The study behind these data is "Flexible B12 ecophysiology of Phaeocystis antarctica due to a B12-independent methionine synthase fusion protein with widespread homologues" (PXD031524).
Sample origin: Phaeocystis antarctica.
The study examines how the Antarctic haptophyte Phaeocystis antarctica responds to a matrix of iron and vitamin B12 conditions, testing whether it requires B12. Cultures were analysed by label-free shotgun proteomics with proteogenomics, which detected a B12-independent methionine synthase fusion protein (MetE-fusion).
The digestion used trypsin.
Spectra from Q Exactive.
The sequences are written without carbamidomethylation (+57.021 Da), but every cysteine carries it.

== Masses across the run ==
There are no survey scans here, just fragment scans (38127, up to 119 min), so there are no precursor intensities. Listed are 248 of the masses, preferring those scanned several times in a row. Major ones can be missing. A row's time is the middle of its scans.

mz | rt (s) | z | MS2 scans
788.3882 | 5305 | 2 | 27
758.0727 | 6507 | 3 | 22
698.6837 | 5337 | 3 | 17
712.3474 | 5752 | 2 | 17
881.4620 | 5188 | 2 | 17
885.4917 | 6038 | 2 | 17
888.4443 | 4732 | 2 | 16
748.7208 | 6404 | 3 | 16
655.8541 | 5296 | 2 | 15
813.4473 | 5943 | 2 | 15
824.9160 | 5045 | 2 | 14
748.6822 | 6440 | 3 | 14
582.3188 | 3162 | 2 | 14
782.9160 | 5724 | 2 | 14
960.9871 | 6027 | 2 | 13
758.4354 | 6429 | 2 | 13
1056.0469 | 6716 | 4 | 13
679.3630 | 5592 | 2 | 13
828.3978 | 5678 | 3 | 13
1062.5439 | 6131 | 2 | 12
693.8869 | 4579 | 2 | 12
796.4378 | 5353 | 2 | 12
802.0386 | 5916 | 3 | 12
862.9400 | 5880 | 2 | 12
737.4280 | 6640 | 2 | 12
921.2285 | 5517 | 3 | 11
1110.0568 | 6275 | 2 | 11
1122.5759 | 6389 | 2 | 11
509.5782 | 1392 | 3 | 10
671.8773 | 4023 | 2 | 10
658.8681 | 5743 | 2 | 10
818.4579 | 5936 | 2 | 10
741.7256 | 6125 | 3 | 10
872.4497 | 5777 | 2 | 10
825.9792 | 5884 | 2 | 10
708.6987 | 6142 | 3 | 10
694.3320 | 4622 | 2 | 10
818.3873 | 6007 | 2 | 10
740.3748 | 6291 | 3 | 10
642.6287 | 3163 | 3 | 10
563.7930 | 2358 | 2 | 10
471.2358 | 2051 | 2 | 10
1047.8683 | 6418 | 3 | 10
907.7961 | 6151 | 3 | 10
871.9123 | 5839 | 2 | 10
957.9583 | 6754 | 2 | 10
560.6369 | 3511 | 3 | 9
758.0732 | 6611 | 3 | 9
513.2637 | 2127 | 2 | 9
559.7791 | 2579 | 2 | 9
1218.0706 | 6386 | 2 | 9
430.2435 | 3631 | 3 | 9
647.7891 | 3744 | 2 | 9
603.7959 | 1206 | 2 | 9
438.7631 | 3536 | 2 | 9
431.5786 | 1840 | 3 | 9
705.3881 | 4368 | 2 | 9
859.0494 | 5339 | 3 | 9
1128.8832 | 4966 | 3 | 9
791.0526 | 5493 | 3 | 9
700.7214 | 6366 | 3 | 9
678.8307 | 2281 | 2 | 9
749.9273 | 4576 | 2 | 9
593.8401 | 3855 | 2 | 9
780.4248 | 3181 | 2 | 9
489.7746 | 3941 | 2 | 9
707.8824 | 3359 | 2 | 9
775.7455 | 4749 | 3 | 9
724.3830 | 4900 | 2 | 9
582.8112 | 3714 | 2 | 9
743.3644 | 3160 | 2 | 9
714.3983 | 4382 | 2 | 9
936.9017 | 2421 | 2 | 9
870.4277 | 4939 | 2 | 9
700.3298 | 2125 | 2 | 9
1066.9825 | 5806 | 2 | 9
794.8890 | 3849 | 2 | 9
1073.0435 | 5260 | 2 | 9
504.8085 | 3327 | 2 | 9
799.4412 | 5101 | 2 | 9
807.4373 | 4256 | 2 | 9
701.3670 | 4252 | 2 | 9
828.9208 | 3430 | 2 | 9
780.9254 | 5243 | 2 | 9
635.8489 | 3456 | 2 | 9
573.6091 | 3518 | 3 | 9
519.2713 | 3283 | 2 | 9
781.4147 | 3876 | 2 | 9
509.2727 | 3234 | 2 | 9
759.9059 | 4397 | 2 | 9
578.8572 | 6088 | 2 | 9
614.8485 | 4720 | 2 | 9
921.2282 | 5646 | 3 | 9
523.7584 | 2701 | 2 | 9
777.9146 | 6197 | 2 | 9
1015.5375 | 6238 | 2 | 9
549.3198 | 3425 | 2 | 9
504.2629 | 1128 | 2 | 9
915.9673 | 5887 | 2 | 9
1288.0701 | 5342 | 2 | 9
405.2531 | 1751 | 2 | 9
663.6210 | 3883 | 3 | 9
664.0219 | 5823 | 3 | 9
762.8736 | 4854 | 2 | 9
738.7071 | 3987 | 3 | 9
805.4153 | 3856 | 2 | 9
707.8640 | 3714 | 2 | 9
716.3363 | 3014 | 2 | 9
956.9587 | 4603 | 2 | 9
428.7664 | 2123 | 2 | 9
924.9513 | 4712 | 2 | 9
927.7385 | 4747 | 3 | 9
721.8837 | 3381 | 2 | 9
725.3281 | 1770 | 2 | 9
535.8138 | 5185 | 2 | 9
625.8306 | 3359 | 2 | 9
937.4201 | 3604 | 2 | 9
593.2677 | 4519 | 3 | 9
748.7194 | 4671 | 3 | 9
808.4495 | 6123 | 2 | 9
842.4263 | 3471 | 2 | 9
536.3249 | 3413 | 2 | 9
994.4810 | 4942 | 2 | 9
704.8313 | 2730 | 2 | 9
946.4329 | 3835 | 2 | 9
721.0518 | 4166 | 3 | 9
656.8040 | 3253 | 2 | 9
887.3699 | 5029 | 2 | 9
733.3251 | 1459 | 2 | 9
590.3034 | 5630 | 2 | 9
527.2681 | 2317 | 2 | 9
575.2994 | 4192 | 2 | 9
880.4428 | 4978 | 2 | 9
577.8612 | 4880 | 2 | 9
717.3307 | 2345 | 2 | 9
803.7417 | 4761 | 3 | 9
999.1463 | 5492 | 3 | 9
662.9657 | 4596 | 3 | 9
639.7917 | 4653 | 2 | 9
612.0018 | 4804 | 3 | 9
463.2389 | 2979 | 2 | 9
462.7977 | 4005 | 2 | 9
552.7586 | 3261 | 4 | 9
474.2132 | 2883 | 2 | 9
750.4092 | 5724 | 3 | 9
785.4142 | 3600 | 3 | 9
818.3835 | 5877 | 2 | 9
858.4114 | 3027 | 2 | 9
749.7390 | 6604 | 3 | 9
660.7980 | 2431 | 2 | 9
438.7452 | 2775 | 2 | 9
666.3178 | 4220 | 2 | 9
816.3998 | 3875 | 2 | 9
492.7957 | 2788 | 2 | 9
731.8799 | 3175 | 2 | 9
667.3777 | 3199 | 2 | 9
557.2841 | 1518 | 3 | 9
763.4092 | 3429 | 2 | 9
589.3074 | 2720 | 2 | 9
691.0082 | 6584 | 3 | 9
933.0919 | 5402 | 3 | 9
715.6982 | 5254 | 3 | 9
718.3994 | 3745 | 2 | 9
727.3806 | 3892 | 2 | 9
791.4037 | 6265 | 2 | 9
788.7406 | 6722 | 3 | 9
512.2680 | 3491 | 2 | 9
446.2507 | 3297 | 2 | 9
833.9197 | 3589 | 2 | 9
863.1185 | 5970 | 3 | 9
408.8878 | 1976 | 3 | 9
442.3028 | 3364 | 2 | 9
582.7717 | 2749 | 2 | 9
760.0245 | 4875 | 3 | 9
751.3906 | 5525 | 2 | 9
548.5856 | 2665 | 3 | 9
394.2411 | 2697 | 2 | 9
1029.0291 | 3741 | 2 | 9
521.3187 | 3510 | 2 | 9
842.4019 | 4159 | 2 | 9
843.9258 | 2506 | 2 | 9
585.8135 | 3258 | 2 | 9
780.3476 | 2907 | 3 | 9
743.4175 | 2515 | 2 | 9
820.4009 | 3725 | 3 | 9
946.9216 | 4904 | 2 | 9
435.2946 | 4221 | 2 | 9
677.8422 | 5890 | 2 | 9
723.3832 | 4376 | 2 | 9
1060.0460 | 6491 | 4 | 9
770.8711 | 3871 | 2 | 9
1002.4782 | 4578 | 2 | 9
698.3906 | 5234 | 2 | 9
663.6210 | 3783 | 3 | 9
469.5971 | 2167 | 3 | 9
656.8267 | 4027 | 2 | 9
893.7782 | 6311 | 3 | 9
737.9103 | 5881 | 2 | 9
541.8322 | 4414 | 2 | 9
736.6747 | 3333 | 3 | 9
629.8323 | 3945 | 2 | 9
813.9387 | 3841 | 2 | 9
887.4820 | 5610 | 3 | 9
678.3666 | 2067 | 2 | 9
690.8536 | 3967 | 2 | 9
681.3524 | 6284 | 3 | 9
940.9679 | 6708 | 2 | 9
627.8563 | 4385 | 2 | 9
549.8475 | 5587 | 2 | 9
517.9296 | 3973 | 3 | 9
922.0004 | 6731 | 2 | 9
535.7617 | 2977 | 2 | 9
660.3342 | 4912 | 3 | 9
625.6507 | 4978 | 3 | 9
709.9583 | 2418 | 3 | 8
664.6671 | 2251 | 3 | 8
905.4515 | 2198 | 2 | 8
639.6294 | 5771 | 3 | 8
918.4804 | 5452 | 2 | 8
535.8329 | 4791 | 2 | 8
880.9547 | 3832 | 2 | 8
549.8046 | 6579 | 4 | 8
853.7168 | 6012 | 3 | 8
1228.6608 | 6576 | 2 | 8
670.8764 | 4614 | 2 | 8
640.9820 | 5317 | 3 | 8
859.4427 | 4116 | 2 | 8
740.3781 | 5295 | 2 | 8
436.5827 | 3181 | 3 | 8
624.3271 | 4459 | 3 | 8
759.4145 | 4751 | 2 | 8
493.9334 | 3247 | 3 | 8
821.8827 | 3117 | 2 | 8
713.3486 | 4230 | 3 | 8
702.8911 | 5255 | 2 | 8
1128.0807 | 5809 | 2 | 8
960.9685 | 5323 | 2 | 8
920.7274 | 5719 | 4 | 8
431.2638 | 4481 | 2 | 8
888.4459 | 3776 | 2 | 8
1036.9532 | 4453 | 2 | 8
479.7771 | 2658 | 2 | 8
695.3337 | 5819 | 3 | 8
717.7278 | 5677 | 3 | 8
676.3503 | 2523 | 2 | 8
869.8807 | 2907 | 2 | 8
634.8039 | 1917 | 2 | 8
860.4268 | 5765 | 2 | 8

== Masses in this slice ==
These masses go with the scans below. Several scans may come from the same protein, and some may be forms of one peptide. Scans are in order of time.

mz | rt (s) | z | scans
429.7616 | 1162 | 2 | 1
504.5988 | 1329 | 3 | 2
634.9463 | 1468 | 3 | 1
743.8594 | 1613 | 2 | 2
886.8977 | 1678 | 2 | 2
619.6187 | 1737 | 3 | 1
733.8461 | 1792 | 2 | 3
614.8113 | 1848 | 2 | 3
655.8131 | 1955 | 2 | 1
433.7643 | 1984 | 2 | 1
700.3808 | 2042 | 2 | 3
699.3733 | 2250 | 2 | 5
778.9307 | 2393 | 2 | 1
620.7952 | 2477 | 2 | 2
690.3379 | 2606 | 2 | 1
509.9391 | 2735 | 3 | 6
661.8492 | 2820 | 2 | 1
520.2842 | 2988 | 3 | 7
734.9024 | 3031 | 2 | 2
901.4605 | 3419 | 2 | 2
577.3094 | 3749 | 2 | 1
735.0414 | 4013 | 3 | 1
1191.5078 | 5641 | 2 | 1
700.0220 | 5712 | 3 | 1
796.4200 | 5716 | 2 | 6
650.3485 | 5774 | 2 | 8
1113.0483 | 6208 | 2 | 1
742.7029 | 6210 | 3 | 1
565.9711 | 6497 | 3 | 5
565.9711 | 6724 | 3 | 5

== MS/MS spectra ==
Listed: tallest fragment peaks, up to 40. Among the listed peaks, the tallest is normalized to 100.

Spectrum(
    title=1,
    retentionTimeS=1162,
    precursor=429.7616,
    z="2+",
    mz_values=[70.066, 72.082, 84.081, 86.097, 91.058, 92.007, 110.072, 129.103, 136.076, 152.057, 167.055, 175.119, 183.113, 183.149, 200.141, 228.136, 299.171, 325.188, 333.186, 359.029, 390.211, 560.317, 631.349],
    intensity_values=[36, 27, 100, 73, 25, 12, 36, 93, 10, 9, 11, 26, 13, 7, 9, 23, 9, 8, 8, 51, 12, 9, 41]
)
Fragment ions: no ion series assigned
Potential peptides: unknown

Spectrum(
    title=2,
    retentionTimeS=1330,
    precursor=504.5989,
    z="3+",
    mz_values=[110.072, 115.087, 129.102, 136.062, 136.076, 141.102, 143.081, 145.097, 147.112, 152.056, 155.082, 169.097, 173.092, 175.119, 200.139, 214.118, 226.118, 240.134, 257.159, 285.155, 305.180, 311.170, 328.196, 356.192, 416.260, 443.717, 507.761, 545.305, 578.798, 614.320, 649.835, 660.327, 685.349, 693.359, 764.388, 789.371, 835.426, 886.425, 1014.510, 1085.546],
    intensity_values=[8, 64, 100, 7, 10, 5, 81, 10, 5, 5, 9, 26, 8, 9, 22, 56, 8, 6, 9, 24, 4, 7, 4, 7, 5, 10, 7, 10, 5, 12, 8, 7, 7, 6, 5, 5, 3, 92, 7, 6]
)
Fragment ions: 886.425 (y7+); 143.081 (b2+); 115.087 (a2+); 214.118 (b3+); 285.155 (b4+); 200.139 (int(AK)); 614.320 (y11++); 443.717 (y7++); 545.305 (y4+); 175.119 (y1+); 257.159 (a4+); 649.835 (y12++); 660.327 (y5+); 507.761 (y8++); 356.192 (b5+); 1014.510 (y8+); 685.349 (y13++); 1085.546 (y9+); 416.260 (y3+); 578.798 (y10++); 789.371 (y6+); 328.196 (a5+); 835.426 (b10-NH3+)
Potential peptides:
#1 AAAAAAAKPEDEQIR: confident
From: E1 ubiquitin-activating enzyme (PANT1444_LOCUS20518, A0A7S0I4P3)

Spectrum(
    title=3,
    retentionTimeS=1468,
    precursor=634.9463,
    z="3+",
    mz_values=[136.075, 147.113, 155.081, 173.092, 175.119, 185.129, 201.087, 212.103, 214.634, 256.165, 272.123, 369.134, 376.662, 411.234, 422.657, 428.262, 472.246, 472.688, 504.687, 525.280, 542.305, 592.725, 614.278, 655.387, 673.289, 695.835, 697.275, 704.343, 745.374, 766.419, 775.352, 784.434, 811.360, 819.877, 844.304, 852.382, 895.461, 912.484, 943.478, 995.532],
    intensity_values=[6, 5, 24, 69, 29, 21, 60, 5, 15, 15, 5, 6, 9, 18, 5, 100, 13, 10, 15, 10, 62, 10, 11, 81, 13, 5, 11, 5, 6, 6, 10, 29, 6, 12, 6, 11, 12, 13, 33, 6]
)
Fragment ions: 428.262 (y4+); 655.387 (y6+); 173.092 (a2+); 542.305 (y5+); 201.087 (b2+); 175.119 (y1+); 784.434 (y7+); 155.081 (int(PG)); 411.234 (y4-NH3+); 214.634 (y4++); 912.484 (y8+); 895.461 (y8-NH3+); 697.275 (b6+); 525.280 (y5-NH3+); 369.134 (int(ACH)); 995.532 (y9-CH4SO+); 844.304 (b7+); 766.419 (y7-H2O+); 422.657 (b7++); 272.123 (b3+); 212.103 (int(NP))
Potential peptides:
#1 AEACHQM(ox)M(ox)QELNPGVR: confident
From: E1 ubiquitin-activating enzyme (PANT1444_LOCUS20518, A0A7S0I4P3)

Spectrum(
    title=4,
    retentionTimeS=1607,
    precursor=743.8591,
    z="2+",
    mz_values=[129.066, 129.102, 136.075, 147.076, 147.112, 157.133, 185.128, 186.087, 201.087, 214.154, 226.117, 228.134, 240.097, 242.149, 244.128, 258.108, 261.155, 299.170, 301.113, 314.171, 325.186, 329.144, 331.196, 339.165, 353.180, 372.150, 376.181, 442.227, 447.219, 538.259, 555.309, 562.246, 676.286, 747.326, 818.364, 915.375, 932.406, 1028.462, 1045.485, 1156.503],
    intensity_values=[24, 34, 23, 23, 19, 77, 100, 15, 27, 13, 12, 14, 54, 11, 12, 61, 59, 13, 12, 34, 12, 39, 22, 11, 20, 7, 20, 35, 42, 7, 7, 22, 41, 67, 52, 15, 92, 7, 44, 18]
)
Fragment ions: 185.128 (b2+); 932.406 (y9+); 157.133 (a2+); 747.326 (y7+); 258.108 (int(EQ)); 261.155 (y2+); 240.097 (int(EQ-H2O)); 818.364 (y8+); 1045.485 (y10+); 447.219 (y4+); 676.286 (y6+); 329.144 (int(AEQ)); 442.227 (b4+); 314.171 (b3+); 129.102 (y1-H2O+); 201.087 (int(AE)); 562.246 (y5+); 376.181 (y3+); 147.112 (y1+); 186.087 (int(NA)); 915.375 (y9-NH3+); 228.134 (int(LN)); 299.170 (int(LNA)); 214.154 (int(QL-CO)); 301.113 (int(AND)); 244.128 (y2-NH3+); 242.149 (int(QL)); 372.150 (int(AAND)); 1028.462 (y10-NH3+); 555.309 (b5+)
Potential peptides:
#1 LAEQLNAANDADNK: confident
From: E1 ubiquitin-activating enzyme (PANT1444_LOCUS20518, A0A7S0I4P3)

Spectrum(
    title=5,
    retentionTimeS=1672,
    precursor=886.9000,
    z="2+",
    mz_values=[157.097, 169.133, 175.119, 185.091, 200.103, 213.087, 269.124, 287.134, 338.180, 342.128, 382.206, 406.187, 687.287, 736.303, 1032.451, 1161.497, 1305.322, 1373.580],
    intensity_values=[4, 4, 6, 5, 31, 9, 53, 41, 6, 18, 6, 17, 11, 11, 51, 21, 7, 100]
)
Fragment ions: 1373.580 (y13+); 269.124 (b3-H2O+); 1032.451 (y10+); 287.134 (b3+); 200.103 (b2+); 1161.497 (y11+); 342.128 (int(PDE)); 406.187 (y3+); 687.287 (y13++); 736.303 (y7+); 213.087 (int(PD)); 175.119 (y1+); 382.206 (b4-H2O+); 185.091 (int(PD-CO))
Potential peptides:
#1 AQSLPDEPAQGSADACR: confident
From: UBX domain-containing protein (PANT1444_LOCUS17019, A0A7S0F6F2)

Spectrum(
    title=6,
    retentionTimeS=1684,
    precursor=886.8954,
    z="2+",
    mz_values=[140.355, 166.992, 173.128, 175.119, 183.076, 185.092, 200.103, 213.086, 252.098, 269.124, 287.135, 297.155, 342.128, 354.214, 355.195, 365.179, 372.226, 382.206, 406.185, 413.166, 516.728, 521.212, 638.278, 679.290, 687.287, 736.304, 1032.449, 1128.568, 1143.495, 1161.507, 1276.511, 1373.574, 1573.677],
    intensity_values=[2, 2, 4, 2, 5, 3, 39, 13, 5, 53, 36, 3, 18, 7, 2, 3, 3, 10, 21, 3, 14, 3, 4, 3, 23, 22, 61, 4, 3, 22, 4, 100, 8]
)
Same precursor as scan 5 and at about the same time. The peaks in common include that scan's b2+, b3+, y1+, y3+, y7+, y10+, y13+ and y13++.
Fragment ions: 1373.574 (y13+); 1032.449 (y10+); 269.124 (b3-H2O+); 200.103 (b2+); 287.135 (b3+); 687.287 (y13++); 736.304 (y7+); 406.185 (y3+); 342.128 (int(PDE)); 516.728 (y10++); 213.086 (int(PD)); 382.206 (b4-H2O+); 1573.677 (y15+); 183.076 (b2-NH3+); 638.278 (int(PDEPAQ)); 1276.511 (y12+); 297.155 (int(PAQ)); 413.166 (int(DEPA)); 185.092 (int(PD-CO)); 521.212 (y4+); 175.119 (y1+)
Potential peptides:
#1 AQSLPDEPAQGSADACR: confident
From: UBX domain-containing protein (PANT1444_LOCUS17019, A0A7S0F6F2)

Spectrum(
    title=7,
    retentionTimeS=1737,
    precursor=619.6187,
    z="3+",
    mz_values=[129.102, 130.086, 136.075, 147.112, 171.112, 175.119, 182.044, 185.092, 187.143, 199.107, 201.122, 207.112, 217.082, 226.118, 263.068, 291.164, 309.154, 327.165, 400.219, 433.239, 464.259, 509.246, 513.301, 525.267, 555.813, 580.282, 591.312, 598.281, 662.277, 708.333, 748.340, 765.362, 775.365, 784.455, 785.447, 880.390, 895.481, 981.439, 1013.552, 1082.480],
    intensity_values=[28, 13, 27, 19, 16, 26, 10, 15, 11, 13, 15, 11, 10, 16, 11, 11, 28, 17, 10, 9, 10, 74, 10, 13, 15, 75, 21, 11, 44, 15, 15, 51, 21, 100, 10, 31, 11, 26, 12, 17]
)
Fragment ions: 580.282 (y5+); 509.246 (y4+); 765.362 (y7+); 662.277 (b6+); 880.390 (y8+); 136.075 (Y immonium); 981.439 (y9+); 175.119 (y1+); 775.365 (b7+); 327.165 (b3-CH4SO+); 1082.480 (y10+); 748.340 (y7-NH3+); 708.333 (y6+); 598.281 (y11++); 263.068 (b2+); 400.219 (int(KGDV)); 217.082 (int(TD))
Potential peptides:
#1 DM(ox)KGDVITTDGQAGNYR: confident
From: Vesicle-fusing ATPase (PANT1444_LOCUS16954, A0A7S0F3T3)

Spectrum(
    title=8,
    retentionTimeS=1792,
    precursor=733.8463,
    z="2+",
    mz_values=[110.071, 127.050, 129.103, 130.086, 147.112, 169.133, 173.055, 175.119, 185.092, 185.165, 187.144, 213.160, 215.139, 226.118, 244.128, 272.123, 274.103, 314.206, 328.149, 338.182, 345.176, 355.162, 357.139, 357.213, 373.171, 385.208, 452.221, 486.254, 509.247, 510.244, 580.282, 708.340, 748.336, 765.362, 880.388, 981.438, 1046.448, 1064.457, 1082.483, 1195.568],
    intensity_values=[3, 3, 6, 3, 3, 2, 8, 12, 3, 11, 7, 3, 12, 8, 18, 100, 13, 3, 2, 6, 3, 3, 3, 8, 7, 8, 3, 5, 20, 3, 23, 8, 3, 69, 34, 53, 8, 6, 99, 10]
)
Against scan 7, this peptide measures about 390.16 Da lighter. Shared peaks include that scan's y1+, y4+, y5+, y6+, y7+, y8+, y9+ and y10+. Shifted by that mass: that scan's b6+ to 272.123 (b3+ here), b7+ to 385.208 (b4+ here).
Fragment ions: 272.123 (b3+); 1082.483 (y10+); 765.362 (y7+); 981.438 (y9+); 880.388 (y8+); 580.282 (y5+); 509.247 (y4+); 244.128 (a3+); 274.103 (int(TDG)); 215.139 (int(IT)); 175.119 (y1+); 185.165 (int(VI-CO)); 1195.568 (y11+); 385.208 (b4+); 708.340 (y6+); 357.213 (a4+); 173.055 (b2+); 187.144 (int(IT-CO)); 338.182 (y2+); 486.254 (b5+); 213.160 (int(VI)); 314.206 (int(VIT)); 748.336 (y7-NH3+); 452.221 (y3+)
Potential peptides:
#1 GDVITTDGQAGNYR: confident
From: Vesicle-fusing ATPase (PANT1444_LOCUS16954, A0A7S0F3T3)

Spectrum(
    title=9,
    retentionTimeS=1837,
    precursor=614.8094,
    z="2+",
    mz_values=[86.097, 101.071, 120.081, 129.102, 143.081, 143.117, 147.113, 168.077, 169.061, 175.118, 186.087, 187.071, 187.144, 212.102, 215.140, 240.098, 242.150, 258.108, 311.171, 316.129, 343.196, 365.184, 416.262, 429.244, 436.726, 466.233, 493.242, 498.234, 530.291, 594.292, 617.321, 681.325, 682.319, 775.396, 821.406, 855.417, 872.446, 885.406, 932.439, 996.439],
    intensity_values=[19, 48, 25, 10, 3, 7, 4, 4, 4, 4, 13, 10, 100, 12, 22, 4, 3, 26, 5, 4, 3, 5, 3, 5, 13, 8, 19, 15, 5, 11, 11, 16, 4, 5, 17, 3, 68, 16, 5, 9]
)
Fragment ions: no ion series assigned
Potential peptides: unknown

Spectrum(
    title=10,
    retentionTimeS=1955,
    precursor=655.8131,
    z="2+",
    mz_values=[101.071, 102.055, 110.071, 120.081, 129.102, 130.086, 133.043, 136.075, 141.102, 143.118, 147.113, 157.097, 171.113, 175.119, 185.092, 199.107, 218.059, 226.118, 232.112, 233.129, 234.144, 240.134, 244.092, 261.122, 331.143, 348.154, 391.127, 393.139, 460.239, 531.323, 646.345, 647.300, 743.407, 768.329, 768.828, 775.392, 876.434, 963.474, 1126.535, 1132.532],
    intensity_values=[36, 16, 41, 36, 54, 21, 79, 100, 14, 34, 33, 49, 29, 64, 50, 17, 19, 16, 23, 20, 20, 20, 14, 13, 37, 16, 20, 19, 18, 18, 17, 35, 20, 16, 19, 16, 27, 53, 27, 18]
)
Fragment ions: 136.075 (Y immonium); 175.119 (y1+); 963.474 (y9+); 185.092 (b2+); 157.097 (a2+); 647.300 (prec-NH3++); 876.434 (y8+); 1126.535 (y10+); 531.323 (y5+); 646.345 (y6+); 348.154 (b3+); 102.055 (E immonium); 775.392 (y7+)
Potential peptides:
#1 SPYSTEDVVSAR: confident
From: Ankyrin repeat domain-containing protein (PANT1444_LOCUS15261, A0A7S0F0X8)

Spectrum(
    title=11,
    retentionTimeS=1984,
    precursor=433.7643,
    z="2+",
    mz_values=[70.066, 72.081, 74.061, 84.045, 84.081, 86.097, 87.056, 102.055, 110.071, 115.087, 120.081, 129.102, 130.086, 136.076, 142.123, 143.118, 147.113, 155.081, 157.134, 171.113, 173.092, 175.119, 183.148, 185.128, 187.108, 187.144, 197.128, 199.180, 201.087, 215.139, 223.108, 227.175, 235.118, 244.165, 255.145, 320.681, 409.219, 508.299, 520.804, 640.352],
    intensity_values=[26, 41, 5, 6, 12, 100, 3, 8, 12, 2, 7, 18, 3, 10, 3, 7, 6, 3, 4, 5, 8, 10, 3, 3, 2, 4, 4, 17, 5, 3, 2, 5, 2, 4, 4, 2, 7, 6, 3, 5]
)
Fragment ions: 86.097 (L/I immonium); 199.180 (a2+); 84.081 (K-NH3 immonium); 110.071 (H immonium); 175.119 (y1+); 102.055 (E immonium); 84.045 (E-H2O immonium); 227.175 (b2+); 640.352 (y5+); 320.681 (y5++)
Potential peptides:
#1 LLAKEHR: tentative
From: Uncharacterized protein (PANT1444_LOCUS10868, A0A7S0HPS6), if the peptide is right

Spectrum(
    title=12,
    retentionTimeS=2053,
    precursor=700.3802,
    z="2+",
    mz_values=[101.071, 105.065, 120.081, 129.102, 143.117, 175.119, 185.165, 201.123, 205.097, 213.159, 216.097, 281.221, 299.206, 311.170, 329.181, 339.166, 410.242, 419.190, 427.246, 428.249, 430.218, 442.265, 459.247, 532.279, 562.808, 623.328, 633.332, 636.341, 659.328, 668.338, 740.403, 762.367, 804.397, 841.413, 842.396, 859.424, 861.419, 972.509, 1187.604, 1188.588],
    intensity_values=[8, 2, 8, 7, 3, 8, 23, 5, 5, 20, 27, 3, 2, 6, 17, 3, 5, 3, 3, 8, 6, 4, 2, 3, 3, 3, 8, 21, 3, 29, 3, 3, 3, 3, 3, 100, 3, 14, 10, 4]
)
Fragment ions: 859.424 (y8+); 216.097 (int(SQ)); 185.165 (a2+); 213.159 (b2+); 329.181 (int(LSQ)); 972.509 (y9+); 1187.604 (y11+); 175.119 (y1+); 101.071 (Q immonium); 633.332 (y6+); 428.249 (b4+); 311.170 (int(LSQ-H2O)); 430.218 (y8++); 410.242 (b4-H2O+); 201.123 (int(LS)); 442.265 (int(LSQL)); 532.279 (y5+); 842.396 (y8-NH3+); 762.367 (y7+); 841.413 (y8-H2O+)
Potential peptides:
#1 VLSQLPETSQAAR: confident
From: non-specific serine/threonine protein kinase (PANT1444_LOCUS1367, A0A7S0H6L7)

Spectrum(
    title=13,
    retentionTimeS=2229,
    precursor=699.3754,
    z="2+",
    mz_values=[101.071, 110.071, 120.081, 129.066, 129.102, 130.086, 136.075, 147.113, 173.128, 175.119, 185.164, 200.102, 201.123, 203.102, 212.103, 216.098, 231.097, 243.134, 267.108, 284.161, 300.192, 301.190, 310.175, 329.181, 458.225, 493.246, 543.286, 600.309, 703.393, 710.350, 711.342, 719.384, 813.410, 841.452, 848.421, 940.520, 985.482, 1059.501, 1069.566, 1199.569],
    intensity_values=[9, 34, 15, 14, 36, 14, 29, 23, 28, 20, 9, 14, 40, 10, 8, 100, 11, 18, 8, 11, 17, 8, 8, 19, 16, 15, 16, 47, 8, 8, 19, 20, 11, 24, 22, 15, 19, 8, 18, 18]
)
Fragment ions: 201.123 (b2+); 110.071 (H immonium); 136.075 (Y immonium); 173.128 (a2+); 848.421 (y8+); 719.384 (y7+); 175.119 (y1+); 985.482 (y9+); 300.192 (b3+); 493.246 (y9++)
Potential peptides:
#1 SIVIHEAAAPYAR: fairly confident
From: Superoxide dismutase copper/zinc binding domain-containing protein (PANT1444_LOCUS20194, A0A7S0NFT1)

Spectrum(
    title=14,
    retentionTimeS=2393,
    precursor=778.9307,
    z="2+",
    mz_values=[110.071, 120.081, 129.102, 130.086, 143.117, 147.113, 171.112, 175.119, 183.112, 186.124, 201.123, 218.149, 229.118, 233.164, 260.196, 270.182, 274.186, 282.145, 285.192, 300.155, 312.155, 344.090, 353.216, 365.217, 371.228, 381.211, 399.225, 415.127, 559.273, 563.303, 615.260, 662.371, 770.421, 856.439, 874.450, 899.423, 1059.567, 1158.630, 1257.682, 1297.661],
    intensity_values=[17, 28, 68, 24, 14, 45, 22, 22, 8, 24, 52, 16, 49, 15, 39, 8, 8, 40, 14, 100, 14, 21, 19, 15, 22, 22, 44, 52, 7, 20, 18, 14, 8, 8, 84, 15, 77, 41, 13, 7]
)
Fragment ions: 300.155 (b3+); 874.450 (y8+); 1059.567 (y10+); 129.102 (y1-H2O+); 201.123 (a2+); 229.118 (b2+); 147.113 (y1+); 399.225 (b4+); 1158.630 (y11+); 282.145 (b3-H2O+); 260.196 (y2+); 186.124 (int(GK)); 130.086 (y1-NH3+); 171.112 (int(VA)); 371.228 (a4+); 381.211 (b4-H2O+); 563.303 (y5+); 615.260 (int(PDVSTD)); 662.371 (y6+); 143.117 (int(VA-CO)); 312.155 (int(PDV)); 285.192 (int(VGK)); 770.421 (prec-NH3++); 856.439 (y8-H2O+); 270.182 (int(VAV)); 1297.661 (b13+)
Potential peptides:
#1 EVAVVGKPDVSTDLK: confident
From: Malic enzyme (PANT1444_LOCUS12195, A0A7S0HS31)

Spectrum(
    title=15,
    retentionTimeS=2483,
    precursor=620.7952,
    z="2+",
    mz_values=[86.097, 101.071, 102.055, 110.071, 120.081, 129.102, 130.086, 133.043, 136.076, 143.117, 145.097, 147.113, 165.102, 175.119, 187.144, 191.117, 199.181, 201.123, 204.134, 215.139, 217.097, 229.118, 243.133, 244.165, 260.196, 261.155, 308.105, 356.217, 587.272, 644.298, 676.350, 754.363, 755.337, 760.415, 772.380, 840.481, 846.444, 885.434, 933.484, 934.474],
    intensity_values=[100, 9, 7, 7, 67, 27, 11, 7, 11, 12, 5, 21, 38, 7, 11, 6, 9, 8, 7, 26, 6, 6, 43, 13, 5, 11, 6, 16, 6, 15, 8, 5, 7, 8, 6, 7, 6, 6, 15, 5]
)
Fragment ions: 86.097 (L/I immonium); 120.081 (F immonium); 129.102 (y1-H2O+); 147.113 (y1+); 933.484 (y9+); 130.086 (y1-NH3+); 676.350 (y6+); 133.043 (C(cam) immonium); 308.105 (b2+); 846.444 (y8+); 260.196 (y2+)
Potential peptides:
#1 FCSGLCNAALK: confident
From: Uncharacterized protein (PANT1444_LOCUS5623, A0A7S0E964)

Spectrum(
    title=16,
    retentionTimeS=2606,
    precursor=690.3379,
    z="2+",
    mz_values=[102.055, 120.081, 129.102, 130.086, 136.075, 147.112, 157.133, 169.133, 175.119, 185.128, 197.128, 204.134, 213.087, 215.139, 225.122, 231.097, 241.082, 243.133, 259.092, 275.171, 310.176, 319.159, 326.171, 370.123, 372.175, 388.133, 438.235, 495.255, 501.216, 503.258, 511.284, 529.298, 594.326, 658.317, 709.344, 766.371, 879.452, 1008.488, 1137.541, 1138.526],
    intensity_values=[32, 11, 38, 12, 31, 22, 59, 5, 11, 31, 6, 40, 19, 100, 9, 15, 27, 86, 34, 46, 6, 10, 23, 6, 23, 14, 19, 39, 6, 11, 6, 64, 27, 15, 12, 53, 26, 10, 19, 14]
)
Fragment ions: 215.139 (a2+); 243.133 (b2+); 766.371 (y8+); 275.171 (y3+); 204.134 (y2+); 495.255 (y5+); 129.102 (y1-H2O+); 259.092 (int(EE)); 102.055 (E immonium); 136.075 (Y immonium); 241.082 (int(EE-H2O)); 594.326 (y6+); 879.452 (y9+); 372.175 (b3+); 147.112 (y1+); 1137.541 (y11+); 438.235 (y4+); 231.097 (int(EE-CO)); 388.133 (int(EEE)); 130.086 (y1-NH3+); 709.344 (y7+); 1008.488 (y10+); 225.122 (b2-H2O+); 501.216 (b4+); 370.123 (int(EEE-H2O))
Potential peptides:
#1 IEEELGDVGYAGK: confident
From: phosphopyruvate hydratase (PANT1444_LOCUS16982, A0A7S0HRZ2)

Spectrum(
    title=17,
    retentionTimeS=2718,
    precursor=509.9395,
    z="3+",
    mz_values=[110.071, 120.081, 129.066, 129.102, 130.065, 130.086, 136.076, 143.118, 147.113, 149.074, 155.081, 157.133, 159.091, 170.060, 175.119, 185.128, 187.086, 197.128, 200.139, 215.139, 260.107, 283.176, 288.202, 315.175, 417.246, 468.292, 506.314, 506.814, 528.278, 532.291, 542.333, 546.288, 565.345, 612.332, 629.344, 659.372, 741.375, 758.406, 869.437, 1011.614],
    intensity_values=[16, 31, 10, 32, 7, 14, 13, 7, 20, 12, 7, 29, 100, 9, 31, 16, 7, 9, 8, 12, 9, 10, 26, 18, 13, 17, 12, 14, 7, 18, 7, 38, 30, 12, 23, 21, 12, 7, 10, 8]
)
Fragment ions: 546.288 (y4+); 175.119 (y1+); 288.202 (y2+); 659.372 (y5+); 417.246 (y3+); 612.332 (b6+); 741.375 (b7+); 283.176 (b3+); 869.437 (b8+); 528.278 (y4-H2O+)
Potential peptides:
#1 KPGLSEEQIEEIR: confident
From: EF-hand domain-containing protein (PANT1444_LOCUS20961, A0A7S0I581)

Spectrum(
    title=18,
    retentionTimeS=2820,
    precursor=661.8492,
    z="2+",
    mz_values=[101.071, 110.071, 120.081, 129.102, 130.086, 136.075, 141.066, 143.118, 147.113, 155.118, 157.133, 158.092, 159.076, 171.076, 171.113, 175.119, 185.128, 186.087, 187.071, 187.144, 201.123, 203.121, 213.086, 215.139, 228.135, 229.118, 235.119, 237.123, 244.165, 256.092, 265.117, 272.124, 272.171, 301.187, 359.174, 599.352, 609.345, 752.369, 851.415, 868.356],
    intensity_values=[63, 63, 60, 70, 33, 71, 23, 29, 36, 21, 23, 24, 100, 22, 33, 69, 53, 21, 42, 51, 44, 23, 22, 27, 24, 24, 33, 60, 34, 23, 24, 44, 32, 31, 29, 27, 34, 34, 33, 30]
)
Fragment ions: 136.075 (Y immonium); 175.119 (y1+); 101.071 (Q immonium); 752.369 (y6+); 359.174 (b3+); 158.092 (y1-NH3+); 203.121 (a2+)
Potential peptides:
#1 VMQLVNAYQTR: fairly confident
From: 2-oxoglutarate dehydrogenase, mitochondrial (PANT1444_LOCUS13180, A0A7S0HQJ4)

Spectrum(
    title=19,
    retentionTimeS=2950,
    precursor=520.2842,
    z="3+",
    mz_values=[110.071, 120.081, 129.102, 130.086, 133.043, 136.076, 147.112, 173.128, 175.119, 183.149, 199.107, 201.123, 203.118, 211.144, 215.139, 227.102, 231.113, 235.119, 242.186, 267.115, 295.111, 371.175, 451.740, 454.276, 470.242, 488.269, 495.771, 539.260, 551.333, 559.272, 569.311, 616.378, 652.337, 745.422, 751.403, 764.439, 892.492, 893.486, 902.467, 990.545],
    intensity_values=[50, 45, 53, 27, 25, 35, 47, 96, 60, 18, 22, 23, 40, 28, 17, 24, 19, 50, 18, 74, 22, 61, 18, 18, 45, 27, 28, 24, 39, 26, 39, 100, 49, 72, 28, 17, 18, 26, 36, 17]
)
Fragment ions: 371.175 (b3+); 129.102 (y1-H2O+); 110.071 (H immonium); 147.112 (y1+); 470.242 (b4+); 551.333 (y5+); 569.311 (b5+); 495.771 (y9++); 130.086 (y1-NH3+); 893.486 (y8+); 133.043 (a1+); 454.276 (y4+); 764.439 (y7+)
Potential peptides:
#1 CPLVVPEVNPHAVK: confident
From: Semialdehyde dehydrogenase NAD-binding domain-containing protein (PANT1444_LOCUS19411, A0A7S0I1P1)

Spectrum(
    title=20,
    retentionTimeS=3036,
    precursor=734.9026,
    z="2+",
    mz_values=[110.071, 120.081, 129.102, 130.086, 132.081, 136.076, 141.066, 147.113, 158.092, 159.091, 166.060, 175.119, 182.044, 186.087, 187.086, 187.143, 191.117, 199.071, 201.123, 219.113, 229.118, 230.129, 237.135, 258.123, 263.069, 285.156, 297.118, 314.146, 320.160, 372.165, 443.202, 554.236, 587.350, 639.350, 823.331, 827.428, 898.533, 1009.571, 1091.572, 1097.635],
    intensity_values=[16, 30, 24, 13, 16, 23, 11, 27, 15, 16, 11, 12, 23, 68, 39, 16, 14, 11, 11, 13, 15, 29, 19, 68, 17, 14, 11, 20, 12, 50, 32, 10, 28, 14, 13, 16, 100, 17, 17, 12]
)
Fragment ions: 898.533 (y8+); 258.123 (b2+); 186.087 (int(NA)); 372.165 (b3+); 443.202 (b4+); 230.129 (a2+); 587.350 (y5+); 147.113 (y1+); 129.102 (y1-H2O+); 314.146 (int(NAQ)); 1009.571 (y9-NH3+); 159.091 (W immonium); 158.092 (int(NA-CO)); 130.086 (y1-NH3+); 1097.635 (y10+); 554.236 (b5-NH3+)
Potential peptides:
#1 AWNAQPTIAQQIK: confident
From: Malic enzyme (PANT1444_LOCUS12195, A0A7S0HS31)

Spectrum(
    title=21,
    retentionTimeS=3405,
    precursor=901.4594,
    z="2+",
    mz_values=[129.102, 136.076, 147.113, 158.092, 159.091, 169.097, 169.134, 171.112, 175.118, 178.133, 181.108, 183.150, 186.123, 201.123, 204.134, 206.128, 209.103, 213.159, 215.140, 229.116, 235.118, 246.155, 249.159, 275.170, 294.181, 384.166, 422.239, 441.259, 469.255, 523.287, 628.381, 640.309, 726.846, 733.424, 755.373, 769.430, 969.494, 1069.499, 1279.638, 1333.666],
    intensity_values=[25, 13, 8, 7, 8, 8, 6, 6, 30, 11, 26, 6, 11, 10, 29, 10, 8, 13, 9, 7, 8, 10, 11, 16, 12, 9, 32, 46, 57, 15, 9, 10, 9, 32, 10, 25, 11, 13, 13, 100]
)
Fragment ions: 1333.666 (y13+); 469.255 (b4+); 441.259 (a4+); 733.424 (y7+); 422.239 (y4+); 204.134 (y2+); 181.108 (int(AH-CO)); 129.102 (y1-H2O+); 275.170 (y3+); 523.287 (y5+); 1279.638 (b12+); 1069.499 (b10+); 186.123 (y2-H2O+); 755.373 (b14-H2O++); 215.140 (int(IT)); 235.118 (int(HP)); 209.103 (int(AH)); 147.113 (y1+)
Potential peptides:
#1 LFAHPSEEGTPITFAGK: fairly confident
From: Semialdehyde dehydrogenase NAD-binding domain-containing protein (PANT1444_LOCUS19411, A0A7S0I1P1)

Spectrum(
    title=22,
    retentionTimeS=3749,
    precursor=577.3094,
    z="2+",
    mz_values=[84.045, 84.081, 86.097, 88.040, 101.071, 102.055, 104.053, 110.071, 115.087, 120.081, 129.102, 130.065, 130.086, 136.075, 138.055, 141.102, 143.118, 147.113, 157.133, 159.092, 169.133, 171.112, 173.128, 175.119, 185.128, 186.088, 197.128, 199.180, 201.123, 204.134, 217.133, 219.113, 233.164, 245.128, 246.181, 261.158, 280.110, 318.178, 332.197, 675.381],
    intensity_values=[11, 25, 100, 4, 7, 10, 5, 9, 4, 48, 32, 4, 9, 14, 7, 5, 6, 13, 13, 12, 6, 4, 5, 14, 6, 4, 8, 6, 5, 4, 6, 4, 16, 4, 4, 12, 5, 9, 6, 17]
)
Fragment ions: 86.097 (L/I immonium); 120.081 (F immonium); 129.102 (y1-H2O+); 84.081 (K-NH3 immonium); 675.381 (y7+); 233.164 (a2+); 147.113 (y1+); 261.158 (b2+); 318.178 (y4+); 130.086 (y1-NH3+); 143.118 (int(IG-CO)); 217.133 (int(PF-CO)); 332.197 (b3+); 104.053 (M immonium); 204.134 (y2+); 171.112 (int(IG)); 219.113 (int(FA)); 245.128 (int(PF))
Potential peptides:
#1 LFAM(ox)PFIGGGK: confident
From: Uncharacterized protein (PANT1444_LOCUS7363, A0A7S0EF59)

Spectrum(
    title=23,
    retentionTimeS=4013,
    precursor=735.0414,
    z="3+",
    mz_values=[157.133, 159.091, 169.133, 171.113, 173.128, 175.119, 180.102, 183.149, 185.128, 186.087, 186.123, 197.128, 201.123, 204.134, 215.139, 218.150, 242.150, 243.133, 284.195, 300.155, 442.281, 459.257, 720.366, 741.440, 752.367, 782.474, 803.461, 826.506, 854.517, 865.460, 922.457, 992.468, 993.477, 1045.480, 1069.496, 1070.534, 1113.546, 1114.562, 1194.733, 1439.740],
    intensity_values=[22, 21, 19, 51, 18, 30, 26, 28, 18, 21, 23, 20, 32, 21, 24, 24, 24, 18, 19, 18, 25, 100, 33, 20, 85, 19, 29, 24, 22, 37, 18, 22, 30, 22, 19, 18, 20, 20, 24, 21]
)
Fragment ions: 459.257 (y5+); 752.367 (y15++); 171.113 (b2+); 720.366 (y15-CH4SO++); 186.123 (y2-H2O+); 204.134 (y2+); 1069.496 (y11+); 284.195 (b3+); 300.155 (int(GLE)); 922.457 (y10+)
Potential peptides:
#1 LGLETSVPSLHM(ox)SFTGAPGTGK: fairly confident
From: Vesicle-fusing ATPase (PANT1444_LOCUS16954, A0A7S0F3T3)

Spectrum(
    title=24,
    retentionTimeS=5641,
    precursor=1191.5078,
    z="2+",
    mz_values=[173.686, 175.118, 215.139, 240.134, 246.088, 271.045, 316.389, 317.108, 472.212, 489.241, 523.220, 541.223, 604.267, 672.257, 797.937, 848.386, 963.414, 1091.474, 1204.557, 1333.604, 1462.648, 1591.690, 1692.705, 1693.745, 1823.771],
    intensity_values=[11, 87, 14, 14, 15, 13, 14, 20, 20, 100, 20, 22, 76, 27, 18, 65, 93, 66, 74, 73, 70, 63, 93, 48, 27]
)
Fragment ions: 489.241 (y4+); 963.414 (y8+); 175.118 (y1+); 604.267 (y5+); 1204.557 (y10+); 1333.604 (y11+); 1462.648 (y12+); 1091.474 (y9+); 848.386 (y7+); 1591.690 (y13+); 672.257 (b6-H2O+); 472.212 (y4-NH3+); 215.139 (a2+)
Potential peptides:
#1 ELGENM(ox)TEEELQDMIDQADR: confident
From: EF-hand domain-containing protein (PANT1444_LOCUS20961, A0A7S0I581)

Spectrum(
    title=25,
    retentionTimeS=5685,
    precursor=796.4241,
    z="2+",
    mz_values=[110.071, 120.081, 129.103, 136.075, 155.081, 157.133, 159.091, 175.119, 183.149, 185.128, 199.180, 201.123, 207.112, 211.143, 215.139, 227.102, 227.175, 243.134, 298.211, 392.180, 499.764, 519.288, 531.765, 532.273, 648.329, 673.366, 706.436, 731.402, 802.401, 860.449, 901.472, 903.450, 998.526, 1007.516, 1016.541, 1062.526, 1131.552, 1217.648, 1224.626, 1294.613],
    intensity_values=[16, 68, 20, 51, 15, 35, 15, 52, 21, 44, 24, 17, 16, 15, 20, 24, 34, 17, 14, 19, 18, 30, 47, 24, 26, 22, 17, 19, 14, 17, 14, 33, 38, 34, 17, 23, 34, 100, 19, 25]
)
Fragment ions: 1217.648 (y11+); 120.081 (F immonium); 175.119 (y1+); 227.175 (b2+); 1007.516 (y9+); 199.180 (a2+); 731.402 (b6+); 860.449 (b7+)
Potential peptides:
#1 LLM(ox)PLFEGGTLLDR with an M+1 precursor: leaning
From: non-specific serine/threonine protein kinase (PANT1444_LOCUS1367, A0A7S0H6L7), if the peptide is right

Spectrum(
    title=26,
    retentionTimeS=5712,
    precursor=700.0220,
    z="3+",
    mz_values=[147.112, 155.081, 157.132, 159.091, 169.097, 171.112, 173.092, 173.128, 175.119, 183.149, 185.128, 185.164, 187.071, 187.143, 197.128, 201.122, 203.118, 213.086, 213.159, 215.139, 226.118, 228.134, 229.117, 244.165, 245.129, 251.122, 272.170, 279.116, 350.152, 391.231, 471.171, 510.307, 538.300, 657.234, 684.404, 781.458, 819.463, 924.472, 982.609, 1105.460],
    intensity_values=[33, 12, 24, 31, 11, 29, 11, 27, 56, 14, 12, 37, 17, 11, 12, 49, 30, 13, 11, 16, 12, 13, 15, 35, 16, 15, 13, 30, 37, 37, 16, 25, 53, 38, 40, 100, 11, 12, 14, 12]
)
Fragment ions: no ion series assigned
Potential peptides: no reliable match

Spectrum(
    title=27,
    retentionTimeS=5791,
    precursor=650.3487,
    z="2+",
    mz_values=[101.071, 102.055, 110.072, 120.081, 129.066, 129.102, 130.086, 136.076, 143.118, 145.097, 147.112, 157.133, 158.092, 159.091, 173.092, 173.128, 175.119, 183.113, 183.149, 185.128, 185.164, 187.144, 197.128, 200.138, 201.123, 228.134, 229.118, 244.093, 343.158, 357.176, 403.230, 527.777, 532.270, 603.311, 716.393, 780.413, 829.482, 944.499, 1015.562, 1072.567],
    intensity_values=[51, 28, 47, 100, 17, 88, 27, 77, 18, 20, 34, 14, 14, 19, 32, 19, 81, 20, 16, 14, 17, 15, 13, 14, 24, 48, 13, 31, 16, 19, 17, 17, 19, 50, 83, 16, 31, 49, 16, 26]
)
Fragment ions: 716.393 (y6+); 175.119 (y1+); 101.071 (a2+); 603.311 (y5+); 944.499 (y8+); 228.134 (b3+); 244.093 (int(QD)); 829.482 (y7+); 102.055 (E immonium); 1072.567 (y9+); 201.123 (int(DI-CO)); 357.176 (int(QDI)); 532.270 (y4+); 527.777 (y9-H2O++); 129.066 (b2+); 403.230 (y3+); 343.158 (int(VQD)); 200.138 (a3+); 185.128 (int(LA)); 158.092 (y1-NH3+); 157.133 (int(LA-CO)); 229.118 (int(DI))
Potential peptides:
#1 AGVQDILAELDR: confident
From: Vesicle-fusing ATPase (PANT1444_LOCUS16954, A0A7S0F3T3)

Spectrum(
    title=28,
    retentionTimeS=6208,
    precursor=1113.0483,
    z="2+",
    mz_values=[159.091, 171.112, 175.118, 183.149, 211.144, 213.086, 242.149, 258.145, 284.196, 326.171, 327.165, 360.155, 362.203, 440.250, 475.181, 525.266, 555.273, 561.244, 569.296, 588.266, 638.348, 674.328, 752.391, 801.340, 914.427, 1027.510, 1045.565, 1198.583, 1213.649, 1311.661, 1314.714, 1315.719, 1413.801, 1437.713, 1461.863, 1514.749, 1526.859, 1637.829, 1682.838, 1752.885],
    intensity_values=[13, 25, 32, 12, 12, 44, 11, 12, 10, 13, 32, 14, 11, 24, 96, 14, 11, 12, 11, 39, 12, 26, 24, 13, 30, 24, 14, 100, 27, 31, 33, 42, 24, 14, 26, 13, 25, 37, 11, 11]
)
Fragment ions: 1198.583 (y9+); 475.181 (int(PDFD)); 213.086 (int(PD)); 588.266 (b5+); 1637.829 (y13+); 327.165 (int(PTQ)); 1311.661 (y10+); 914.427 (b8+); 674.328 (int(PYWNL)); 440.250 (int(PTQL)); 752.391 (y6+); 1027.510 (b9+); 525.266 (y4+); 360.155 (int(PDF)); 159.091 (W immonium); 326.171 (b3+); 638.348 (y5+); 211.144 (b2+); 258.145 (y2-NH3+); 183.149 (a2+); 561.244 (int(PYWN)); 242.149 (int(QL)); 362.203 (y3+)
Potential peptides:
#1 IPDFDPTQLPYWNLYSQK: confident
From: ABC transporter domain-containing protein (PANT1444_LOCUS16760, A0A7S0HU08)

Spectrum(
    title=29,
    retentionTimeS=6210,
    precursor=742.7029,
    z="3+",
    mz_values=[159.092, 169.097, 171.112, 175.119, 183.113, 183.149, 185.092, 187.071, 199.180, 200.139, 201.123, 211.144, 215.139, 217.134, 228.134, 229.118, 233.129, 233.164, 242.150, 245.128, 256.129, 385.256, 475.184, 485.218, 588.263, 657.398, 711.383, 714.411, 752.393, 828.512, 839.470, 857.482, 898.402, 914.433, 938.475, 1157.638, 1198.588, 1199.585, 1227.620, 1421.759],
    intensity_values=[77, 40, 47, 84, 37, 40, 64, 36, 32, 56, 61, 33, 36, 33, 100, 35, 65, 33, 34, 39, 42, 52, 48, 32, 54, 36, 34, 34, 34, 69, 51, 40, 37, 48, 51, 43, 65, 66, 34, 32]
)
Fragment ions: 159.092 (W immonium); 1199.585 (y9+ M+1); 1198.588 (y9+); 588.263 (b5+); 938.475 (y7+); 475.184 (int(PDFD)); 914.433 (b8+); 183.149 (a2+); 752.393 (y6+); 211.144 (b2+)
Potential peptides:
#1 IPDFDPTQLPYWNLYSQK with an M+1 precursor: fairly confident
From: ABC transporter domain-containing protein (PANT1444_LOCUS16760, A0A7S0HU08)

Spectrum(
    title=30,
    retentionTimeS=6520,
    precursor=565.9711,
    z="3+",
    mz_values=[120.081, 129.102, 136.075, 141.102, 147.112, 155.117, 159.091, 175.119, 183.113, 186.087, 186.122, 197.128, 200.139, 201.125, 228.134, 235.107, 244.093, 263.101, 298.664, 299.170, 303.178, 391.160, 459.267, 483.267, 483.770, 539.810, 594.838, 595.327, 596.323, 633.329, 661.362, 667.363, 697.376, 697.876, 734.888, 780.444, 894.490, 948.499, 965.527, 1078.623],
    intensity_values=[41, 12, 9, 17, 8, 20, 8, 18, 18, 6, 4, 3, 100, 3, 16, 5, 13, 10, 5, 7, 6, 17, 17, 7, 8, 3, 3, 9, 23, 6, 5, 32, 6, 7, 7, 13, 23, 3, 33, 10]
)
Fragment ions: 200.139 (a2+); 120.081 (F immonium); 965.527 (y9+); 667.363 (y6+); 894.490 (y8+); 596.323 (y5+); 175.119 (y1+); 459.267 (y4+); 391.160 (int(FDQ)); 228.134 (b2+); 780.444 (y7+); 244.093 (int(DQ)); 263.101 (int(FD)); 595.327 (y11-NH3++); 483.770 (y9++ M+1); 734.888 (y13++); 299.170 (int(IAN)); 483.267 (y9++); 303.178 (y2+); 186.087 (int(AN)); 298.664 (y5++); 235.107 (int(FD-CO)); 948.499 (y9-NH3+); 539.810 (y10++)
Potential peptides:
#1 NIFDQIANLAHGVQR: confident
From: Calponin-homology (CH) domain-containing protein (PANT1444_LOCUS3014, A0A7S0E3N6)

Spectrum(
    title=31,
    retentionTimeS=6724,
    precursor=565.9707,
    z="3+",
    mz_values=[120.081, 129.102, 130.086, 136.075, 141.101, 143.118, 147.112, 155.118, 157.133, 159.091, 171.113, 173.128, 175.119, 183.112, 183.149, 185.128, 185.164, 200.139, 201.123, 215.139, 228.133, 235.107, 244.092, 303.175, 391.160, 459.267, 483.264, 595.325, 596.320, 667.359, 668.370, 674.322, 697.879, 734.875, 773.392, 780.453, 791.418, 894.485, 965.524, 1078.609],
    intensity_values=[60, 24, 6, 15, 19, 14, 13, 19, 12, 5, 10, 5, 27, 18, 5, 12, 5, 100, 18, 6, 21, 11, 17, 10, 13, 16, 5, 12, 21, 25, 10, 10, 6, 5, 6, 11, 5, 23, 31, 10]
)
The same precursor as scan 30, but 3 min later. Shared peaks include that scan's y4+, y5+, y6+, y7+, y8+, y9+, y9++ and y13++.
Fragment ions: 200.139 (a2+); 120.081 (F immonium); 965.524 (y9+); 175.119 (y1+); 667.359 (y6+); 894.485 (y8+); 228.133 (b2+); 596.320 (y5+); 244.092 (int(DQ)); 459.267 (y4+); 391.160 (int(FDQ)); 185.128 (int(IA)); 595.325 (y11-NH3++); 157.133 (int(IA-CO)); 780.453 (y7+); 1078.609 (y10+); 303.175 (y2+); 791.418 (y14++); 734.875 (y13++); 483.264 (y9++)
Potential peptides:
#1 NIFDQIANLAHGVQR: confident
From: Calponin-homology (CH) domain-containing protein (PANT1444_LOCUS3014, A0A7S0E3N6)

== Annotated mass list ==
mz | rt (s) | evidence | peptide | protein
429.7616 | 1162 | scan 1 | no label | -
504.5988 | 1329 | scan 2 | AAAAAAAKPEDEQIR | E1 ubiquitin-activating enzyme (A0A7S0I4P3)
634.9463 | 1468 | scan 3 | AEACHQM(ox)M(ox)QELNPGVR | E1 ubiquitin-activating enzyme (A0A7S0I4P3)
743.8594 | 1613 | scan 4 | LAEQLNAANDADNK | E1 ubiquitin-activating enzyme (A0A7S0I4P3)
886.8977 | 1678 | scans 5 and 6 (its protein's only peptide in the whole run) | AQSLPDEPAQGSADACR | UBX domain-containing protein (A0A7S0F6F2) (rests on one peptide)
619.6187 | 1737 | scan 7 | DM(ox)KGDVITTDGQAGNYR | Vesicle-fusing ATPase (A0A7S0F3T3)
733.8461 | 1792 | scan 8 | GDVITTDGQAGNYR | Vesicle-fusing ATPase (A0A7S0F3T3)
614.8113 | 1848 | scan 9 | no label | -
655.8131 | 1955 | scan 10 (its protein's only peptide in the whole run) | SPYSTEDVVSAR | Ankyrin repeat domain-containing protein (A0A7S0F0X8) (rests on one peptide)
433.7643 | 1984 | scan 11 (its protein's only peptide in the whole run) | LLAKEHR (uncertain) | Uncharacterized protein (A0A7S0HPS6), if the peptide is right (rests on one peptide)
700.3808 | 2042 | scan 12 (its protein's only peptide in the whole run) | VLSQLPETSQAAR | non-specific serine/threonine protein kinase (A0A7S0H6L7) (rests on one peptide)
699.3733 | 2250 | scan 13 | SIVIHEAAAPYAR | Superoxide dismutase copper/zinc binding domain-containing protein (A0A7S0NFT1)
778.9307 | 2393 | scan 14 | EVAVVGKPDVSTDLK | Malic enzyme (A0A7S0HS31)
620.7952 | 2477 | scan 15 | FCSGLCNAALK | Uncharacterized protein (A0A7S0E964)
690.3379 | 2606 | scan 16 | IEEELGDVGYAGK | phosphopyruvate hydratase (A0A7S0HRZ2)
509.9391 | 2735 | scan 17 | KPGLSEEQIEEIR | EF-hand domain-containing protein (A0A7S0I581)
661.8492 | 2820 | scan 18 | VMQLVNAYQTR | 2-oxoglutarate dehydrogenase, mitochondrial (A0A7S0HQJ4)
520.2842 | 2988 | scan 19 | CPLVVPEVNPHAVK | Semialdehyde dehydrogenase NAD-binding domain-containing protein (A0A7S0I1P1)
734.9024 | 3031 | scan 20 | AWNAQPTIAQQIK | Malic enzyme (A0A7S0HS31)
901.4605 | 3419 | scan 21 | LFAHPSEEGTPITFAGK | Semialdehyde dehydrogenase NAD-binding domain-containing protein (A0A7S0I1P1)
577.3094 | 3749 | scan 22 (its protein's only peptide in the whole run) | LFAM(ox)PFIGGGK | Uncharacterized protein (A0A7S0EF59) (rests on one peptide)
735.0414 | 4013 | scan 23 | LGLETSVPSLHM(ox)SFTGAPGTGK | Vesicle-fusing ATPase (A0A7S0F3T3)
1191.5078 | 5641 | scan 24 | ELGENM(ox)TEEELQDMIDQADR | EF-hand domain-containing protein (A0A7S0I581)
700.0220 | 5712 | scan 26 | no label | -
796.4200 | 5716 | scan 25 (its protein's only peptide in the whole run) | LLM(ox)PLFEGGTLLDR with an M+1 precursor (uncertain) | non-specific serine/threonine protein kinase (A0A7S0H6L7), if the peptide is right (rests on one peptide)
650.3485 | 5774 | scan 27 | AGVQDILAELDR | Vesicle-fusing ATPase (A0A7S0F3T3)
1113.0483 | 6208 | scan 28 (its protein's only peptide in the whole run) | IPDFDPTQLPYWNLYSQK | ABC transporter domain-containing protein (A0A7S0HU08) (rests on one peptide)
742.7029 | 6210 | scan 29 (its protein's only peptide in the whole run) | IPDFDPTQLPYWNLYSQK with an M+1 precursor | ABC transporter domain-containing protein (A0A7S0HU08) (rests on one peptide)
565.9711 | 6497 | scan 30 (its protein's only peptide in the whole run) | NIFDQIANLAHGVQR | Calponin-homology (CH) domain-containing protein (A0A7S0E3N6) (rests on one peptide)
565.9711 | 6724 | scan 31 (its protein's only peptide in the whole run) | NIFDQIANLAHGVQR | Calponin-homology (CH) domain-containing protein (A0A7S0E3N6) (rests on one peptide)

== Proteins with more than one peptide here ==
- Scans 2, 3 and 4: 3 peptides of E1 ubiquitin-activating enzyme (PANT1444_LOCUS20518, A0A7S0I4P3). These scans cover residues 90-105, 361-374 and 847-861 of its 1115 residues.
- Scans 7, 8, 23 and 27: 4 peptides of Vesicle-fusing ATPase (PANT1444_LOCUS16954, A0A7S0F3T3). These scans cover residues 59-75, 135-146 and 174-195 of its 209 residues.
- Scans 14 and 20: 2 peptides of Malic enzyme (PANT1444_LOCUS12195, A0A7S0HS31). These scans cover residues 91-103 and 449-463 of its 660 residues.
- Scans 17 and 24: 2 peptides of EF-hand domain-containing protein (PANT1444_LOCUS20961, A0A7S0I581). These scans cover residues 22-34 and 132-151 of its 183 residues.
- Scans 19 and 21: 2 peptides of Semialdehyde dehydrogenase NAD-binding domain-containing protein (PANT1444_LOCUS19411, A0A7S0I1P1). These scans cover residues 39-55 and 109-122 of its 236 residues.